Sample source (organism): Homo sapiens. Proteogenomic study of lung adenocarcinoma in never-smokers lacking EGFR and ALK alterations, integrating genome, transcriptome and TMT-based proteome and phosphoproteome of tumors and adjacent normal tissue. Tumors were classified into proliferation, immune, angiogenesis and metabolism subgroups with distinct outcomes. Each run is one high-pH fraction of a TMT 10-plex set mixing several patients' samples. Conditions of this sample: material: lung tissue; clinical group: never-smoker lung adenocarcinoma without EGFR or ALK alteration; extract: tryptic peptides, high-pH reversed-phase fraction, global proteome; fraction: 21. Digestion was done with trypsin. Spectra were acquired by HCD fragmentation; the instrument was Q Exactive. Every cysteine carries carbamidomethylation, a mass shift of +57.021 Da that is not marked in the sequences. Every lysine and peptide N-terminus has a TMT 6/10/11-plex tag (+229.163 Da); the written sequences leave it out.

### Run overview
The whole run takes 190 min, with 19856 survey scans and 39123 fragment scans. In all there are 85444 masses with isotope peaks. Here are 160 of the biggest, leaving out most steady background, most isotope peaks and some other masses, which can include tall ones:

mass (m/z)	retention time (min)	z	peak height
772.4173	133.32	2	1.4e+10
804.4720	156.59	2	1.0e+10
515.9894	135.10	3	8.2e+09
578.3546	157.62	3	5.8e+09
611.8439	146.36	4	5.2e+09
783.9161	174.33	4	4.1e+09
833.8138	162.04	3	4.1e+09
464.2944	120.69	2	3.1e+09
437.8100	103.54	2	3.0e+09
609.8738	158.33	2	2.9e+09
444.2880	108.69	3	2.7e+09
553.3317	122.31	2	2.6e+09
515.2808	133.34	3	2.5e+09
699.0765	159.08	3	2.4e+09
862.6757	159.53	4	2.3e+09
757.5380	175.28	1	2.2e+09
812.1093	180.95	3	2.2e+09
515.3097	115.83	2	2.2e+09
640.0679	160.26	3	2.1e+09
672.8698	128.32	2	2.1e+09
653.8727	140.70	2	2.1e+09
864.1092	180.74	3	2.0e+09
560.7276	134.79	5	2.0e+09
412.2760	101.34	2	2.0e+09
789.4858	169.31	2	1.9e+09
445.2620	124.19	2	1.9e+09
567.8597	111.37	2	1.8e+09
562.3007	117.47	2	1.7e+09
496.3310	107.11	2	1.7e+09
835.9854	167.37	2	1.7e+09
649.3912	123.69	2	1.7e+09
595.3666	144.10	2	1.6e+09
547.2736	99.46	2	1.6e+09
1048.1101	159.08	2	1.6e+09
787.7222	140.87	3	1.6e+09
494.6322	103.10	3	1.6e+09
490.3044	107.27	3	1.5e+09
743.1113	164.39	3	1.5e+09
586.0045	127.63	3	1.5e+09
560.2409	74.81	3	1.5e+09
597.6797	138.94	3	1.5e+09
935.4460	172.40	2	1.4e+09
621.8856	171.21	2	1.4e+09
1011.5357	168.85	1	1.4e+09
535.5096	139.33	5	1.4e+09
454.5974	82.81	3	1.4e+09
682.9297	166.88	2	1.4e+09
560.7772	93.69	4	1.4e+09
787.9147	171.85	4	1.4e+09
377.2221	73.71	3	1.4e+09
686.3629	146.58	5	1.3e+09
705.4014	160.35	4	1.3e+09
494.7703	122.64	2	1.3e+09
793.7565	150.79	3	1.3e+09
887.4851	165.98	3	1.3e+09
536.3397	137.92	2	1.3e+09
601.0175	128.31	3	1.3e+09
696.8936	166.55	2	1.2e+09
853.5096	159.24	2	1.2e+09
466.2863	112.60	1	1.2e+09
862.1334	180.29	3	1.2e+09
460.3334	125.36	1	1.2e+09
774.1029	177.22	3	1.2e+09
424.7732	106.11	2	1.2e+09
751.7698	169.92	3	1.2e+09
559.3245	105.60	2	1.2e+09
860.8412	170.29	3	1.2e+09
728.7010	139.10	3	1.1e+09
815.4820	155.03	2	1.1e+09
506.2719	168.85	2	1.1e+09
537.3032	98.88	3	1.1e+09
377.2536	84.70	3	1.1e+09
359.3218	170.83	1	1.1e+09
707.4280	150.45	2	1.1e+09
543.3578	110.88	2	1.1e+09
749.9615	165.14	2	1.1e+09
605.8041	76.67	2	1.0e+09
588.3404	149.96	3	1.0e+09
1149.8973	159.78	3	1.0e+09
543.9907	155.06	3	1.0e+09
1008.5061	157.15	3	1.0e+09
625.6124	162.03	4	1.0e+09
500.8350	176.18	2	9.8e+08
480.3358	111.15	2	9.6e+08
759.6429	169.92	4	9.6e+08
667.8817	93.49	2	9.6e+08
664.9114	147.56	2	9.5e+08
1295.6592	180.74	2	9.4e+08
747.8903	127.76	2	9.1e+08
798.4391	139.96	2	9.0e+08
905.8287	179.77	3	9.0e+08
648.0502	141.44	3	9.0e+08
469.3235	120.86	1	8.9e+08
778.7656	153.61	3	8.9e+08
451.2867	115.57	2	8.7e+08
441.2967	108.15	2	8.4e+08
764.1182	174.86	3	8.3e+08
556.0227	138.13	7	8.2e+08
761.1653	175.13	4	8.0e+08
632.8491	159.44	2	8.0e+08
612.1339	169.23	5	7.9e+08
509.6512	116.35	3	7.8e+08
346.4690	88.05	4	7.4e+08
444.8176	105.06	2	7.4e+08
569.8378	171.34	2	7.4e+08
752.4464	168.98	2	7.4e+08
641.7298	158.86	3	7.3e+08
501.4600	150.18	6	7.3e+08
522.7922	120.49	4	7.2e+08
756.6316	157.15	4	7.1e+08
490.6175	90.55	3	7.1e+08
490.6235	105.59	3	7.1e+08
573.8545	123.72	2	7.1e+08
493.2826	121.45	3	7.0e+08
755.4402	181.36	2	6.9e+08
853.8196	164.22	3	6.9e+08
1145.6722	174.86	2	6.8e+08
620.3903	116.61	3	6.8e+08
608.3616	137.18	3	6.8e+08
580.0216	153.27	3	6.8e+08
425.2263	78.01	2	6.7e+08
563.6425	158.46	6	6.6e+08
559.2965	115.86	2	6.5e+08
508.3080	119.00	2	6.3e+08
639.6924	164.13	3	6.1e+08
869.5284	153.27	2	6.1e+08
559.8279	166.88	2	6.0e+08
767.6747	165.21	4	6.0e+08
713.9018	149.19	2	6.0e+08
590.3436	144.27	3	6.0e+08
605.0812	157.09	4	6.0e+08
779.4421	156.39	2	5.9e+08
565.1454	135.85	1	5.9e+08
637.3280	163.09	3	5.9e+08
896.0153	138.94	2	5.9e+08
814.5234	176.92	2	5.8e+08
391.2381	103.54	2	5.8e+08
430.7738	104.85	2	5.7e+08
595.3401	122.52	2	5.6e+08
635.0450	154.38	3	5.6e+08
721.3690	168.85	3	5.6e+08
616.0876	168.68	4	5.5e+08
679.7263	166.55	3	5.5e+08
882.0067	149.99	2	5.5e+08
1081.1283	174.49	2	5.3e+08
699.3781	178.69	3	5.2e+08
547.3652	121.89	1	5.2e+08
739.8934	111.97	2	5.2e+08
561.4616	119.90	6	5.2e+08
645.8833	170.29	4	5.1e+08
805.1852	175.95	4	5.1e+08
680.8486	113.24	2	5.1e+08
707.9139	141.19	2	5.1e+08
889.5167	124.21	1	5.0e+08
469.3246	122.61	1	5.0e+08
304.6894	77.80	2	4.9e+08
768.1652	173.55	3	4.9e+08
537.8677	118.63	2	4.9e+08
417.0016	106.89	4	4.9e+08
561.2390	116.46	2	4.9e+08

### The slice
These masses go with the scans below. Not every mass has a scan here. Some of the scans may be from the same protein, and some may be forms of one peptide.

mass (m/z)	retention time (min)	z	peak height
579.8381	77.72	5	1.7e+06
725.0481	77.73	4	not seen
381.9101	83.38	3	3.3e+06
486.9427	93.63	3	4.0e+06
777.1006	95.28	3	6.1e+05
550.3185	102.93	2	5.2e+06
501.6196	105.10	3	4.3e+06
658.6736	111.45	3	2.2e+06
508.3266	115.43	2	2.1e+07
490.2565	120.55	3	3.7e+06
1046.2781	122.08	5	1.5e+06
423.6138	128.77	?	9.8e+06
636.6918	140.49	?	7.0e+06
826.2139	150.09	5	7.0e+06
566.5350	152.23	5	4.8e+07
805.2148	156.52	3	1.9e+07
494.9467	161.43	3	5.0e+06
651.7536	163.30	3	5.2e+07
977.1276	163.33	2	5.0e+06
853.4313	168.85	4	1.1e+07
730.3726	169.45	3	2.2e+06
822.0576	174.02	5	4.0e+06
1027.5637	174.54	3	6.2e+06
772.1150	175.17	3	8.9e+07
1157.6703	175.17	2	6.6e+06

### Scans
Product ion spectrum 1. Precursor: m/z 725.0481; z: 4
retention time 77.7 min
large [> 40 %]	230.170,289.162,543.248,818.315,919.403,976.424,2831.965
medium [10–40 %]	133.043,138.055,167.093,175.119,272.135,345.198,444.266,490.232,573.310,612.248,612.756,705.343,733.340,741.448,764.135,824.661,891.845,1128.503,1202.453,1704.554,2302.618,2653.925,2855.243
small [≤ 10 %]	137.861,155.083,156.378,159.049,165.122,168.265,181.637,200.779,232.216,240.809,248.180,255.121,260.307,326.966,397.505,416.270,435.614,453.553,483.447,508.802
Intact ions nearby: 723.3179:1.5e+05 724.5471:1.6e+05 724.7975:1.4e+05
Suggested sequence: DVECGEGHFCHDNQTCCRDNR via the M+2 peak, 0.99
Peak annotations:
133.043	immonium C(cam)
175.119	y1
230.170	tag ion
272.135	y2-NH3
289.162	y2
345.198	b1
416.270	a2
444.266	b2
573.310	b3
612.248	y9++
705.343	a4
733.340	b4
818.315	y12++
891.845	y13++
919.403	b6
976.424	b7

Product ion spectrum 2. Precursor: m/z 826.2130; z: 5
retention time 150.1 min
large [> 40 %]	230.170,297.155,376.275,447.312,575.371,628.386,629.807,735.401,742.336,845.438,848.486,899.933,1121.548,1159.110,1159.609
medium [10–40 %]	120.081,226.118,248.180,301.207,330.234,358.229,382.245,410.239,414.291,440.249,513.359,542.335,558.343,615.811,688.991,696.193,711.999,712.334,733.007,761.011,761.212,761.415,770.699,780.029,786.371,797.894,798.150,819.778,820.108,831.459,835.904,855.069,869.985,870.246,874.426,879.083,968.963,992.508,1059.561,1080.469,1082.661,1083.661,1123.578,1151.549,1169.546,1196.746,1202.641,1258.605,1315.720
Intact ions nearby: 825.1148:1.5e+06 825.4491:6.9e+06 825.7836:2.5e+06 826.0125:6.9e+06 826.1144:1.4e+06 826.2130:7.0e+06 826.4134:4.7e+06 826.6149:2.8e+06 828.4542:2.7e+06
Suggested sequence: AIVDCGFEHPSEVQHECIPQAILGM[+15.9949]DVLCQAK via the M+1 peak, 0.90; AIVDCGFEHPSEVQHECIP[+15.9949]QAILGMDVLCQAK via the M+1 peak, 0.10
The site of the modification is ambiguous.
Peak annotations under the best match:
120.081	immonium F
226.118	internal PQ
230.170	tag ion
297.155	internal PQA
301.207	b1
376.275	y1
410.239	internal IPQA
414.291	b2
447.312	y2
513.359	b3
558.343	y3-NH3
575.371	y3
628.386	b4
629.807	b9++
688.991	b16+++
735.401	y4
742.336	b17+++
780.029	b18+++
786.371	b12++
831.459	y5-NH3
835.904	b13++
845.438	b6
848.486	y5
855.069	b20+++
899.933	b14++
992.508	b7
1121.548	b8
1169.546	b18++
1202.641	y9-CH4SO
1258.605	b9
1315.720	y10-CH4SO

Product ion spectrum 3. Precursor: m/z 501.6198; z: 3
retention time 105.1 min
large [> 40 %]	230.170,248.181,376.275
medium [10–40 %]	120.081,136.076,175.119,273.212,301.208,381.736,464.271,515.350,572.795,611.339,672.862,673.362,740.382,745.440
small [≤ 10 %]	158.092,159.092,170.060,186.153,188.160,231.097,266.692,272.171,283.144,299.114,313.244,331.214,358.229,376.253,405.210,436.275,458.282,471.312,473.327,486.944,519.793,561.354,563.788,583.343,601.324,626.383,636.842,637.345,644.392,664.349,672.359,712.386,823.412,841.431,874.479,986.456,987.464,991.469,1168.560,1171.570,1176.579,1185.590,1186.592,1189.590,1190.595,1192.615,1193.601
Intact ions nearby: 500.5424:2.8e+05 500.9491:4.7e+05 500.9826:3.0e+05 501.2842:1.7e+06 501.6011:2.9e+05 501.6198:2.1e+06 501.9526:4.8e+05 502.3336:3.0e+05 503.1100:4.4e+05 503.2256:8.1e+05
Suggested sequence: AYFETERK via the M+1 peak, 0.99
Peak annotations:
120.081	immonium F
136.076	immonium Y
230.170	tag ion
231.097	internal ET
266.692	y2++
273.212	a1
301.208	b1
331.214	y3++
376.275	y1
381.736	y4++
436.275	a2
464.271	b2
515.350	y2-NH3
519.793	y6++
563.788	b7++
583.343	a3
601.324	y7++
611.339	b3
644.392	y3-NH3
712.386	a4
740.382	b4
745.440	y4-NH3
823.412	b5-H2O
841.431	b5
874.479	y5-NH3

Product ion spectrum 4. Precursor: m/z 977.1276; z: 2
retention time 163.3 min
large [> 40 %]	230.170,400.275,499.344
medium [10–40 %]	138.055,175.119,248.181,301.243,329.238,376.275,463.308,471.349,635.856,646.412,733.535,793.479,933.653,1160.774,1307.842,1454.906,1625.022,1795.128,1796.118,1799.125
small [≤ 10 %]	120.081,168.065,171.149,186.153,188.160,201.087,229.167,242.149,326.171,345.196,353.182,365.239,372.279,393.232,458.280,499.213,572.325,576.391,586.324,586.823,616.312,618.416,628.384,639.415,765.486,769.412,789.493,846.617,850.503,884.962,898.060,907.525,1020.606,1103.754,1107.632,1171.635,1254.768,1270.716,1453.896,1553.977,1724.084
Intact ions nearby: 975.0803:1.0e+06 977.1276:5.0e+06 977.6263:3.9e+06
Suggested sequence: VAVFFGGLSIKK, 0.99
Peak annotations:
120.081	immonium F
230.170	tag ion
301.243	a1
329.238	b1
372.279	a2
376.275	y1
400.275	b2
471.349	a3
499.344	b3
618.416	a4
646.412	b4
733.535	y2
765.486	a5
789.493	b11++
793.479	b5
846.617	y3
850.503	b6
907.525	b7
933.653	y4
1020.606	b8
1103.754	y6
1107.632	b9
1160.774	y7
1307.842	y8
1454.906	y9
1553.977	y10
1625.022	y11

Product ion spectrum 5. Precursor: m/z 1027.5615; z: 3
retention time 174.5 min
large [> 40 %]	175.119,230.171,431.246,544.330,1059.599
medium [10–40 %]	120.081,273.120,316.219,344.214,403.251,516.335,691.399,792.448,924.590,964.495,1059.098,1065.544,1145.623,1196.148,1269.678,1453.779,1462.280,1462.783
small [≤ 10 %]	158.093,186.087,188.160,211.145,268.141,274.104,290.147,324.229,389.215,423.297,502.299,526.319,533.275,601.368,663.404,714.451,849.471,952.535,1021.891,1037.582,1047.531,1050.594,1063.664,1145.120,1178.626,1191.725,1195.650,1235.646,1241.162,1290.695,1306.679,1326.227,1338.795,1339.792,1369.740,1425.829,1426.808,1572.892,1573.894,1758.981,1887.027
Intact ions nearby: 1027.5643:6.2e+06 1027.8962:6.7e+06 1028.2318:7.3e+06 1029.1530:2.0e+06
Suggested sequence: NSLFTGDTLGAGQFSFQRPLLVLVDR, 0.99
Peak annotations:
120.081	immonium F
158.093	y1-NH3
175.119	y1
186.087	internal GQ
211.145	internal PL
230.171	tag ion
273.120	y2-NH3
274.104	internal TGD
290.147	y2
316.219	a1
324.229	internal PLL
344.214	b1
389.215	y3
403.251	a2
423.297	internal PLLV
431.246	b2
502.299	y4
516.335	a3
526.319	b3-H2O
544.330	b3
601.368	y5
663.404	a4
691.399	b4
714.451	y6
792.448	b5
849.471	b6
924.590	y8
964.495	b7
1021.891	p-NH3+++
1047.531	b8-H2O
1050.594	y19-NH3++
1059.098	y19++
1059.599	y19++ M+1
1063.664	y9-NH3
1065.544	b8
1145.120	y21++
1145.623	y21++ M+1
1178.626	b9
1191.725	y10-NH3
1195.650	y22++
1235.646	b10
1306.679	b11
1338.795	y11-NH3
1339.792	y11-NH3 M+1
1425.829	y12-NH3
1453.779	b25++
1572.892	y13-NH3
1573.894	y13-NH3 M+1

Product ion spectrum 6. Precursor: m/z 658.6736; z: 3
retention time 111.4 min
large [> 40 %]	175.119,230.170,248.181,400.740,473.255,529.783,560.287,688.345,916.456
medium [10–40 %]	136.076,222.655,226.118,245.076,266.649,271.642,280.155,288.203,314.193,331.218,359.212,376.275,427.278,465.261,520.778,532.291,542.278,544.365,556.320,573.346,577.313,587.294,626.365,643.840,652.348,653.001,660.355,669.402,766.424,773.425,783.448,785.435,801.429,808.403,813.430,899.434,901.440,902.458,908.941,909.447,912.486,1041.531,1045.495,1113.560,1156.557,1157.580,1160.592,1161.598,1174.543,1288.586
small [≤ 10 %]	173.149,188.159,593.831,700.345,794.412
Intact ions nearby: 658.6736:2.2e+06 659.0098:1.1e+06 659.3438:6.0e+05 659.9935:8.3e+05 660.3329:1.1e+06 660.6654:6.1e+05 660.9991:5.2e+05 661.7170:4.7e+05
Suggested sequence: ENSQLDEENLELRR, 0.99
Peak annotations:
175.119	y1
222.655	y3++
230.170	tag ion
245.076	internal DE
314.193	y2-NH3
331.218	y2
359.212	b1
400.740	y6++
427.278	y3-NH3
465.261	y7++
473.255	b2
520.778	y8-H2O++
529.783	y8++
532.291	a3
542.278	b3-H2O
556.320	y4-NH3
560.287	b3
573.346	y4
587.294	y9++
643.840	y10++
653.001	p-NH3+++
660.355	a4
669.402	y5-NH3
688.345	b4
783.448	y6-NH3
801.429	b5
808.403	y13++
899.434	b6-NH3
912.486	y7-NH3
916.456	b6
1041.531	y8-NH3
1045.495	b7
1156.557	y9-NH3
1174.543	b8
1288.586	b9

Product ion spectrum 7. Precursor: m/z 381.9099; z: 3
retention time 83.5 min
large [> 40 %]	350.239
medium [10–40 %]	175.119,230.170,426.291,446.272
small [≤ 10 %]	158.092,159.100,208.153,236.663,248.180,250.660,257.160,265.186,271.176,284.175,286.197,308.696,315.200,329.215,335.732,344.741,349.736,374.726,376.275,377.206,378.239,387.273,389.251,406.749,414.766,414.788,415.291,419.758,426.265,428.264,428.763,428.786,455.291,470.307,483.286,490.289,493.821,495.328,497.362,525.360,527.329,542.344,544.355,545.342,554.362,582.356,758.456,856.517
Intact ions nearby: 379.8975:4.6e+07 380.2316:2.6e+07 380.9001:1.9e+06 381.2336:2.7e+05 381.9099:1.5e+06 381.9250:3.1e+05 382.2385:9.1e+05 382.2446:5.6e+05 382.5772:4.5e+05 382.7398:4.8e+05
Suggested sequence: RGGVVGTLR, 0.99
Peak annotations:
158.092	y1-NH3
175.119	y1
230.170	tag ion
250.660	b3++
271.176	y2-NH3
349.736	b5++
378.239	b6++
389.251	y3
415.291	a2
419.758	b7-H2O++
426.265	b2-NH3
428.264	y4-H2O
428.763	b7++
446.272	y4
483.286	b3-NH3
527.329	y5-H2O
545.342	y5
582.356	b4-NH3
758.456	y8
856.517	b7

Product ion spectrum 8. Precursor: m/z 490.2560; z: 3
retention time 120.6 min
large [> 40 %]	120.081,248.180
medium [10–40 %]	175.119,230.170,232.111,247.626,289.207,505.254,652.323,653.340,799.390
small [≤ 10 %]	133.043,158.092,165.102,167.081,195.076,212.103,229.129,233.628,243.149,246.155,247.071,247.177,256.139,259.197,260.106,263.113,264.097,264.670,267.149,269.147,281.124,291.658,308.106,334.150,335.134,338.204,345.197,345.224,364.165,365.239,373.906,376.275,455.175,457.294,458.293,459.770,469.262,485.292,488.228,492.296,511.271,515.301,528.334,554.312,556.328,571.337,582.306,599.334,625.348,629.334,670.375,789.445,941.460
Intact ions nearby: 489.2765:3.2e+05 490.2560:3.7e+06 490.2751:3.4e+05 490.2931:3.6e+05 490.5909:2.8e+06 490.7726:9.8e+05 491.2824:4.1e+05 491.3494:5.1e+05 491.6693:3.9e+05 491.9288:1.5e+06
Suggested sequence: NPSAAFFCVAR, 0.99
Peak annotations:
120.081	immonium F
133.043	immonium C(cam)
158.092	y1-NH3
175.119	y1
229.129	y2-NH3
230.170	tag ion
246.155	y2
345.224	y3
455.175	internal FFC
488.228	y4-NH3
505.254	y4
511.271	b3-NH3
571.337	a4
582.306	b4-NH3
599.334	b4
652.323	y5
653.340	b5-NH3
670.375	b5
799.390	y6
941.460	y8

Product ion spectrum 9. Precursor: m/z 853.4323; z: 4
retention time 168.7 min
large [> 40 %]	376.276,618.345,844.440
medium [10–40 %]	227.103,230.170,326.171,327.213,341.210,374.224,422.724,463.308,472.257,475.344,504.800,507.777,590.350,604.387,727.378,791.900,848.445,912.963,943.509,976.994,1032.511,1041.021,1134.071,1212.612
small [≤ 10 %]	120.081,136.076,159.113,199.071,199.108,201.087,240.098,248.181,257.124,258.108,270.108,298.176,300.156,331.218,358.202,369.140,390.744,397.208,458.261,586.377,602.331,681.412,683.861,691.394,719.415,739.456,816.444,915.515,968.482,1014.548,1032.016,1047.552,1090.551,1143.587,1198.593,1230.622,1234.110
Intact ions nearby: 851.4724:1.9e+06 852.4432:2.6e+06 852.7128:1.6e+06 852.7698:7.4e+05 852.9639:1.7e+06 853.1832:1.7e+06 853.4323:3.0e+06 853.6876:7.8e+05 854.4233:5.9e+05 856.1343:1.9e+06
Suggested sequence: GSPFPEVAESVQQELESYRAQEDEVK via the M+1 peak, 0.99
Peak annotations:
120.081	immonium F
136.076	immonium Y
199.108	internal PE-CO
201.087	internal AE
227.103	internal PE
230.170	tag ion
240.098	internal QE-H2O
257.124	internal QQ
258.108	internal QE
300.156	internal EVA
326.171	internal PEV
374.224	b2
376.276	y1
397.208	internal PEVA
475.344	y2
586.377	y3-H2O
590.350	a4
602.331	y8++
604.387	y3
618.345	b4
683.861	y9++
719.415	y4
727.378	y10++
791.900	y11++
816.444	a6
844.440	b6
912.963	y13++
915.515	a7
943.509	b7
968.482	y14-NH3++
976.994	y14++
1014.548	b8
1032.016	y15-H2O++
1032.511	y15-NH3++
1041.021	y15++
1047.552	y7
1090.551	y16++
1134.071	y17++
1143.587	b9
1198.593	y18++
1212.612	b10-H2O
1230.622	b10
1234.110	y19++

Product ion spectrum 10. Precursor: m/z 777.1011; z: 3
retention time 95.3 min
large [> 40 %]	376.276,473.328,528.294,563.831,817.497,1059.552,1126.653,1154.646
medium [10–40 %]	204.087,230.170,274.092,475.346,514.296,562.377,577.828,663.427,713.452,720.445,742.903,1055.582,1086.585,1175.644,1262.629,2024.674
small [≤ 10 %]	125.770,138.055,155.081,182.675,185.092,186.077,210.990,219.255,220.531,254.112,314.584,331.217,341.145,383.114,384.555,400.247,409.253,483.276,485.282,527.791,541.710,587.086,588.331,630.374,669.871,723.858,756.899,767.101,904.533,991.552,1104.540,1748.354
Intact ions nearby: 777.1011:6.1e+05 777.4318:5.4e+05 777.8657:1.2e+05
Suggested sequence: TQGR[+14.0157]GGPASVPSSSPGTSVK, 0.80; none of these, 0.20
Peak annotations:
155.081	internal GP
185.092	internal PS
230.170	tag ion
331.217	b1
376.276	y1
400.247	y6-H2O++
409.253	y6++
475.346	y2
528.294	b9++
562.377	y3
577.828	b10++
588.331	y10++
663.427	y4
669.871	b12++
720.445	y5
756.899	b14++
817.497	y6
904.533	y7
991.552	y8
1055.582	b9
1126.653	a10
1154.646	b10
1175.644	y10

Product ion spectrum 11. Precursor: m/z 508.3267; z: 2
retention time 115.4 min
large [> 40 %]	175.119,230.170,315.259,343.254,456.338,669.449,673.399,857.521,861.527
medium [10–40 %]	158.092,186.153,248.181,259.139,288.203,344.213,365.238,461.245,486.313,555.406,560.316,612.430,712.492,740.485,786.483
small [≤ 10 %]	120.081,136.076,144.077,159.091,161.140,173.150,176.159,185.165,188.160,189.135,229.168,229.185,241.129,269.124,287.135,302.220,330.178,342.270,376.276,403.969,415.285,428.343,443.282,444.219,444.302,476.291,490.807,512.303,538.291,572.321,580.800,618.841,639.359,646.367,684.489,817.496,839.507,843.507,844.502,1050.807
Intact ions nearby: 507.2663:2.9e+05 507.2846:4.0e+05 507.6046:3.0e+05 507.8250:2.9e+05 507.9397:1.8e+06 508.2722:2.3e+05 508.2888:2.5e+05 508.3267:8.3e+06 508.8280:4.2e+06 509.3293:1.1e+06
Suggested sequence: ILVGGATR, 0.99
Peak annotations:
158.092	y1-NH3
175.119	y1
230.170	tag ion
259.139	y2-NH3
287.135	internal GGAT
315.259	a1
330.178	y3-NH3
343.254	b1
428.343	a2
444.219	y5-NH3
456.338	b2
461.245	y5
555.406	b3
560.316	y6
612.430	b4
669.449	b5
673.399	y7
712.492	a6
740.485	b6

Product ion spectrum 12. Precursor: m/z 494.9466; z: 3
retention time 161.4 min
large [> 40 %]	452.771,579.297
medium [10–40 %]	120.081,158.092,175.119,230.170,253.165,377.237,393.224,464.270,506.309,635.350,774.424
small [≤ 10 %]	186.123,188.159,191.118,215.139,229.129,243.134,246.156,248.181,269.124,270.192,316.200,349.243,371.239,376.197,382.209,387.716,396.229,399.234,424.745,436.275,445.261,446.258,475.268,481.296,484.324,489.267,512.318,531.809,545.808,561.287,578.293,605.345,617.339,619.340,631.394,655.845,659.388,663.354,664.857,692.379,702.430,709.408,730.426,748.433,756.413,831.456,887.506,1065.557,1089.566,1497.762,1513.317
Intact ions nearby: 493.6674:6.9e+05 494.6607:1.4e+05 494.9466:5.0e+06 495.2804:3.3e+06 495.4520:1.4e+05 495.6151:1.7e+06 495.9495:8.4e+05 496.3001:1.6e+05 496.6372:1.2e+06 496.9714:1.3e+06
Suggested sequence: FSDLRELFAR, 0.99
Peak annotations:
120.081	immonium F
158.092	y1-NH3
175.119	y1
215.139	internal EL-CO
229.129	y2-NH3
230.170	tag ion
243.134	internal EL
246.156	y2
270.192	internal LR
349.243	a1
376.197	y3-NH3
377.237	b1
387.716	y6-NH3++
393.224	y3
396.229	y6++
399.234	internal LRE
424.745	b5++
436.275	a2
446.258	b2-H2O
452.771	y7++
464.270	b2
489.267	b6++
506.309	y4
512.318	internal LREL
545.808	b7++
561.287	b3-H2O
579.297	b3
617.339	y5-H2O
619.340	b8++
635.350	y5
692.379	b4
774.424	y6-NH3
831.456	b5-NH3
887.506	y7-NH3
1089.566	y9-NH3

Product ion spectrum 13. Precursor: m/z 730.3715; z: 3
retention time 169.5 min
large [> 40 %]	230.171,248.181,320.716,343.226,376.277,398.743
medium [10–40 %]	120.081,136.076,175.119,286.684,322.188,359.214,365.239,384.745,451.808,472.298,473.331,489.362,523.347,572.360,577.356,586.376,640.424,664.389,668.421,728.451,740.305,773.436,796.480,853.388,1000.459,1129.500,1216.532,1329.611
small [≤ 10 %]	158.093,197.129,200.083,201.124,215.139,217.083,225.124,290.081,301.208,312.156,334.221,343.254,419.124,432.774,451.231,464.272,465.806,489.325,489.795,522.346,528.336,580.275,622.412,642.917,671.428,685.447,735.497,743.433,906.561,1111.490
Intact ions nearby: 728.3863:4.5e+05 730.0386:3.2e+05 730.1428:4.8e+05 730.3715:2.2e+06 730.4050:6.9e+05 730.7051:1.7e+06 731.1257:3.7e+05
Suggested sequence: ELM[+15.9949]LQLSEFLCEEFR, 0.90
Peak annotations:
120.081	immonium F
158.093	y1-NH3
175.119	y1
230.171	tag ion
322.188	y2
359.214	b1
419.124	internal CEE
451.231	y3
472.298	b2
580.275	y4
668.421	b4-CH4SO
740.305	y5
796.480	b5-CH4SO
853.388	y6
1000.459	y7
1111.490	y8-H2O
1129.500	y8
1216.532	y9
1329.611	y10

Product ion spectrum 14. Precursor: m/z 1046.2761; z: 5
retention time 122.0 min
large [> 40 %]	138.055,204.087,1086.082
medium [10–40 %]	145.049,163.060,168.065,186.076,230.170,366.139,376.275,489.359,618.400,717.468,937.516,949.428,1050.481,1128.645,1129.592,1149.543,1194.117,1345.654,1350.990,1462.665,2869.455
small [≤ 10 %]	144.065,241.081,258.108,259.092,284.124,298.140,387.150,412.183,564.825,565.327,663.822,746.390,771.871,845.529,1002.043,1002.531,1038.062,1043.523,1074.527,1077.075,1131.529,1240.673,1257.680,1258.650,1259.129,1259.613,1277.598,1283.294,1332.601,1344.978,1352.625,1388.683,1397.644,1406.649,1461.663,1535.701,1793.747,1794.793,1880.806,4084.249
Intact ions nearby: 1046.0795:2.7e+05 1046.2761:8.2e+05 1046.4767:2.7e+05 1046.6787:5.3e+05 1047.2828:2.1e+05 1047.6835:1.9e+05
Suggested sequence: EN[+1378.4757]GTDTVQEEEESPAEGSKDEPGEQVELK via the M+1 peak, 0.90
Peak annotations:
138.055	oxonium HexNAc fragment
144.065	oxonium HexNAc fragment
168.065	oxonium HexNAc-2H2O
186.076	oxonium HexNAc-H2O
204.087	oxonium HexNAc
230.170	tag ion
241.081	internal EE-H2O
258.108	internal QE
259.092	internal EE
284.124	internal EPG
298.140	internal PAE
366.139	oxonium HexHexNAc
376.275	y1
387.150	internal QEE
412.183	internal PGEQ
489.359	y2
564.825	y8++
565.327	y8++ M+1
618.400	y3
717.468	y4
845.529	y5
937.516	y13++
1002.043	y14++
1074.527	b8
1077.075	y16-H2O++
1086.082	y16++
1128.645	y8
1129.592	y17++
1194.117	y18++
1257.680	y9
1258.650	y19++
1283.294	Y0+++
1332.601	b10
1350.990	Y1+++
1461.663	b11
1462.665	b11 M+1

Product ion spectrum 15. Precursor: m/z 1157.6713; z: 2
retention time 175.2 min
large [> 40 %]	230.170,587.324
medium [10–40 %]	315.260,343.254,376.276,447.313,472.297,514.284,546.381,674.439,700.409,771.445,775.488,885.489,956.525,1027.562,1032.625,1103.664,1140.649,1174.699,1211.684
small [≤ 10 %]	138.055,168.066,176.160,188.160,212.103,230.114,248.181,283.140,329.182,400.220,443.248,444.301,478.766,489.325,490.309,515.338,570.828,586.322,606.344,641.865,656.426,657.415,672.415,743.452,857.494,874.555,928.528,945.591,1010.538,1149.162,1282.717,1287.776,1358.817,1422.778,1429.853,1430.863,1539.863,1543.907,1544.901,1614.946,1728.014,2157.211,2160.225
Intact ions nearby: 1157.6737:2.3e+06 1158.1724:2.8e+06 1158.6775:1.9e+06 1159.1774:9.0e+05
Suggested sequence: LEDIANAALAASAVTQVAK, 0.99
Peak annotations:
212.103	internal TQ-H2O
230.114	internal TQ
230.170	tag ion
315.260	a1
329.182	internal VTQ
343.254	b1
376.276	y1
400.220	internal AVTQ
444.301	a2
447.313	y2
472.297	b2
546.381	y3
587.324	b3
656.426	y4-H2O
657.415	y4-NH3
672.415	a4
674.439	y4
700.409	b4
743.452	a5
771.445	b5
775.488	y5
857.494	a6
874.555	y6
885.489	b6
928.528	a7
945.591	y7
956.525	b7
1010.538	b8-NH3
1027.562	b8
1032.625	y8
1103.664	y9
1140.649	b9
1149.162	p-NH3++
1174.699	y10
1211.684	b10
1282.717	b11
1287.776	y11
1358.817	y12
1422.778	b13-H2O
1429.853	y13
1430.863	y13 M+1
1539.863	b14
1543.907	y14
1544.901	y14 M+1
1614.946	y15
1728.014	y16

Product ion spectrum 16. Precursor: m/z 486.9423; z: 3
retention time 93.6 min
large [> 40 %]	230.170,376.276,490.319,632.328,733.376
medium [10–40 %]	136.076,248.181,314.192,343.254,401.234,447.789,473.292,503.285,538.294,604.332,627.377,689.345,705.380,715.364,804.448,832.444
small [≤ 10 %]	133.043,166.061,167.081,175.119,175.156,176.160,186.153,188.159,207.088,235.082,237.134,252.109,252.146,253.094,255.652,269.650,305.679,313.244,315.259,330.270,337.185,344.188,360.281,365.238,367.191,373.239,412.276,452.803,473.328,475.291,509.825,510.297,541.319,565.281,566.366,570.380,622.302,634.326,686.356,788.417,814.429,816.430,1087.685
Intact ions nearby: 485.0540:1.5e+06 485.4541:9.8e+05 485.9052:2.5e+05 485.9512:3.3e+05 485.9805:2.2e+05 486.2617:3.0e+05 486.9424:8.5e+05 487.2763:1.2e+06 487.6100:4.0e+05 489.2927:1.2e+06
Suggested sequence: LCETVHNK, 0.99
Peak annotations:
133.043	immonium C(cam)
230.170	tag ion
237.134	internal VH
252.109	internal HN
305.679	y3-NH3++
314.192	y3++
315.259	a1
343.254	b1
376.276	y1
473.292	y2-NH3
475.291	a2
490.319	y2
503.285	b2
604.332	a3
627.377	y3
632.328	b3
705.380	a4
715.364	b4-H2O
733.376	b4
804.448	a5
814.429	b5-H2O
832.444	b5

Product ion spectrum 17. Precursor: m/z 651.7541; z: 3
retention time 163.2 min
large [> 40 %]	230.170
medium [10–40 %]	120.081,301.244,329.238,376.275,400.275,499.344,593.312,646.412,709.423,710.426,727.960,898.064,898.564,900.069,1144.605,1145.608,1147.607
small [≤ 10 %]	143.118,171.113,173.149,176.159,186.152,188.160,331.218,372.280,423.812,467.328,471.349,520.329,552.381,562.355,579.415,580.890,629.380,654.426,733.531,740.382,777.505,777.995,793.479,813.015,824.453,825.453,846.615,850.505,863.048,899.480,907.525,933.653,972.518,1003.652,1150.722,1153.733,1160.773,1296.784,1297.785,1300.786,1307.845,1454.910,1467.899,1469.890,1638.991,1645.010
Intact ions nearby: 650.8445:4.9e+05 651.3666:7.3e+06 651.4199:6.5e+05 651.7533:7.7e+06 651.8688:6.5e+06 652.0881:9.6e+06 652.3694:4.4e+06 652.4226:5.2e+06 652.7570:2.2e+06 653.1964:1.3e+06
The same neutral mass as scan 4, at another charge and at about the same time. Recurring here: scan 4's b7, y1, y2, y3, y4, y7, y8 and y9.
Suggested sequence: VAVFFGGLSIKK, 0.99
Peak annotations:
120.081	immonium F
143.118	internal AV-CO
171.113	internal AV
230.170	tag ion
301.244	a1
329.238	b1
372.280	a2
376.275	y1
400.275	b2
423.812	y3++
467.328	y4++
471.349	a3
499.344	b3
552.381	y6++
580.890	y7++
646.412	b4
654.426	y8++
727.960	y9++
733.531	y2
793.479	b5
813.015	y11++
846.615	y3
850.505	b6
907.525	b7
933.653	y4
1160.773	y7
1307.845	y8
1454.910	y9

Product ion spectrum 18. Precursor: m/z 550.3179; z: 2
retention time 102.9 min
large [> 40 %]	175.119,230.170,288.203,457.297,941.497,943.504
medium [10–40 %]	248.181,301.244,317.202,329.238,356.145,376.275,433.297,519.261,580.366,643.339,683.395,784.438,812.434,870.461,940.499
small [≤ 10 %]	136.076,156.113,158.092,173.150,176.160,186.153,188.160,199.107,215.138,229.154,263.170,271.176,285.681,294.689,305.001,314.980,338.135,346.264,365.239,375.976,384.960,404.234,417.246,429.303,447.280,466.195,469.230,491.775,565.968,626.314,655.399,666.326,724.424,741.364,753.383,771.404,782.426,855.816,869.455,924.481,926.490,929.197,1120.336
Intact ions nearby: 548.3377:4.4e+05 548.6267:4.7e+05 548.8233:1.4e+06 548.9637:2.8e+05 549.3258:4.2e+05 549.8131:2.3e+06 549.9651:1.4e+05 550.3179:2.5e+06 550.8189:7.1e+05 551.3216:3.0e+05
Suggested sequence: VQPEELR, 0.95
Peak annotations:
158.092	y1-NH3
175.119	y1
230.170	tag ion
271.176	y2-NH3
288.203	y2
301.244	a1
329.238	b1
338.135	internal PEE-H2O
356.145	internal PEE
417.246	y3
429.303	a2
457.297	b2
469.230	internal PEEL
626.314	y5-NH3
643.339	y5
655.399	a4
683.395	b4
753.383	y6-H2O
771.404	y6
784.438	a5
812.434	b5

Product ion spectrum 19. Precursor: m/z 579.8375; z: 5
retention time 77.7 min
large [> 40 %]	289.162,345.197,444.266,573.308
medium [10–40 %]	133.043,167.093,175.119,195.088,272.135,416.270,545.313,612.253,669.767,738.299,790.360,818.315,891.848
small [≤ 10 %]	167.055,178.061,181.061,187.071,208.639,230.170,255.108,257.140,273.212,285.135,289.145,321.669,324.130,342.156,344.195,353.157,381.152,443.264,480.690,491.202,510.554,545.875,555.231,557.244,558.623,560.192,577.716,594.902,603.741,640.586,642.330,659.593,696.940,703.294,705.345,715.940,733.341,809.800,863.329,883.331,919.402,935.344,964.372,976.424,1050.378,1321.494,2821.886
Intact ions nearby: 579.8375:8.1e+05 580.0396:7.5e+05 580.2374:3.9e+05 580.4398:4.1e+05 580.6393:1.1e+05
Suggested sequence: DVECGEGHFCHDNQTCCRDNR, 0.99
Peak annotations:
133.043	immonium C(cam)
167.093	internal GH-CO
175.119	y1
187.071	internal GE
195.088	internal GH
230.170	tag ion
257.140	internal HF-CO
272.135	y2-NH3
285.135	internal HF
289.162	y2
324.130	internal EGH
342.156	internal GHF
345.197	b1
381.152	internal GEGH
416.270	a2
444.266	b2
491.202	y7++
545.313	a3
545.875	y12+++
555.231	y8++
557.244	b8++
560.192	internal FCHD
573.308	b3
594.902	y13+++
603.741	y9-NH3++
612.253	y9++
640.586	y14+++
659.593	y15+++
669.767	y10++
703.294	y5-NH3
705.345	a4
733.341	b4
738.299	y11++
790.360	b5
809.800	y12-NH3++
818.315	y12++
863.329	y6-NH3
883.331	y13-NH3++
891.848	y13++
919.402	b6
964.372	y7-NH3
976.424	b7
1321.494	y10-NH3

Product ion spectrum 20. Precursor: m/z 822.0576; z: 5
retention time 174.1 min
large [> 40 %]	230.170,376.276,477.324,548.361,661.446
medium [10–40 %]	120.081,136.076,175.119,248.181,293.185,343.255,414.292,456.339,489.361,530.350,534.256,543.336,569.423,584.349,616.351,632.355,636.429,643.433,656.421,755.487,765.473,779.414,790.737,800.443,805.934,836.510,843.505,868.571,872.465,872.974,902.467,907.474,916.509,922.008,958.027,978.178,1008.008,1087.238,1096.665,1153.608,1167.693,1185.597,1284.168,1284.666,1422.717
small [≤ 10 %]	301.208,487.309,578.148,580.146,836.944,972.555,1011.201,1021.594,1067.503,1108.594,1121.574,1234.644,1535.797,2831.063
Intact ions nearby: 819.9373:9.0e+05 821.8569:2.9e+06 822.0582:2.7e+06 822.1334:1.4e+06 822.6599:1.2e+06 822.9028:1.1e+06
Suggested sequence: SLGEYQCLLELHGFHQVQVVHLGGVLDAILATK via the M+3 peak, 0.75; SLGEYQCLLELHGFHQ[+0.9840]VQVVHLGGVLDAILATK via the M+2 peak, 0.10; none of these, 0.15
The extra dalton could be deamidation or an isotope peak.
Peak annotations under the best match:
120.081	immonium F
136.076	immonium Y
230.170	tag ion
376.276	y1
477.324	y2
487.309	b3
530.350	y3-H2O
548.361	y3
616.351	b4
643.433	y4-H2O
661.446	y4
779.414	b5
907.474	b6
1067.503	b7
1234.644	b19++
1284.168	b20++
1284.666	b20++ M+1
1422.717	b10
1535.797	b11

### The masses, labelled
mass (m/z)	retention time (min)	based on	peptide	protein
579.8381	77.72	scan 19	DVECGEGHFCHDNQTCCRDNR	GRN
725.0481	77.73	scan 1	DVECGEGHFCHDNQTCCRDNR via the M+2 peak	GRN
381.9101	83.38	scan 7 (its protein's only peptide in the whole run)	RGGVVGTLR	HGH1 (rests on one peptide)
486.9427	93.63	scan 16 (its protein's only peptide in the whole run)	LCETVHNK	WAPL (rests on one peptide)
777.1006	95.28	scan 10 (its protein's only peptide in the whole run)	TQGR[+14.0157]GGPASVPSSSPGTSVK (uncertain)	DYNC1LI2, if the peptide is right (rests on one peptide)
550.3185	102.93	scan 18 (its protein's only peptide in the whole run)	VQPEELR	CHKB (rests on one peptide)
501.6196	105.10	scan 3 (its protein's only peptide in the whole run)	AYFETERK via the M+1 peak	GSPT2 (rests on one peptide)
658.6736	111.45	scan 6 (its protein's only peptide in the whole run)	ENSQLDEENLELRR	CCDC88A (rests on one peptide)
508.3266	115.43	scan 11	ILVGGATR	HYOU1
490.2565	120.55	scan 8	NPSAAFFCVAR	GGCT
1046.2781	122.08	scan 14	EN[+1378.4757]GTDTVQEEEESPAEGSKDEPGEQVELK via the M+1 peak	HYOU1
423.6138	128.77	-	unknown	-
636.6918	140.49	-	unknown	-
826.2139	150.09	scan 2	AIVDCGFEHPSEVQHECIPQAILGM[+15.9949]DVLCQAK via the M+1 peak (site uncertain)	DDX39B (or a close relative)
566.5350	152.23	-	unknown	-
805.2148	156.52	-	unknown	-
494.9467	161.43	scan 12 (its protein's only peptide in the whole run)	FSDLRELFAR	EXOC1 (rests on one peptide)
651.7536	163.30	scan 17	VAVFFGGLSIKK	DDX39B
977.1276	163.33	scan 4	VAVFFGGLSIKK	DDX39B
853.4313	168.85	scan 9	GSPFPEVAESVQQELESYRAQEDEVK via the M+1 peak	SCFD1
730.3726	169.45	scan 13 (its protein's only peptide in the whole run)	ELM[+15.9949]LQLSEFLCEEFR	CPN1 (rests on one peptide)
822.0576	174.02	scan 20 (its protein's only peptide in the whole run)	SLGEYQCLLELHGFHQVQVVHLGGVLDAILATK via the M+3 peak (uncertain)	ASMTL (rests on one peptide)
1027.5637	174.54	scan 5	NSLFTGDTLGAGQFSFQRPLLVLVDR	SCFD1
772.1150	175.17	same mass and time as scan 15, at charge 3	LEDIANAALAASAVTQVAK	SCFD1
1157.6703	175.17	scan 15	LEDIANAALAASAVTQVAK	SCFD1

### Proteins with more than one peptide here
- Scans 2, 4 and 17: 2 peptides of Spliceosome RNA helicase DDX39B (DDX39B, Q13838). These scans cover residues 59-90 and 145-156 of its 428 residues. 1 of the peptides could also come from a close relative.
- Scans 5, 9 and 15: 3 peptides of Sec1 family domain-containing protein 1 (SCFD1, Q8WVM8). These scans cover residues 127-145, 238-263 and 331-356 of its 642 residues.
- Scans 11 and 14: 2 peptides of Hypoxia up-regulated protein 1 (HYOU1, Q9Y4L1). These scans cover residues 381-388 and 595-623 of its 999 residues.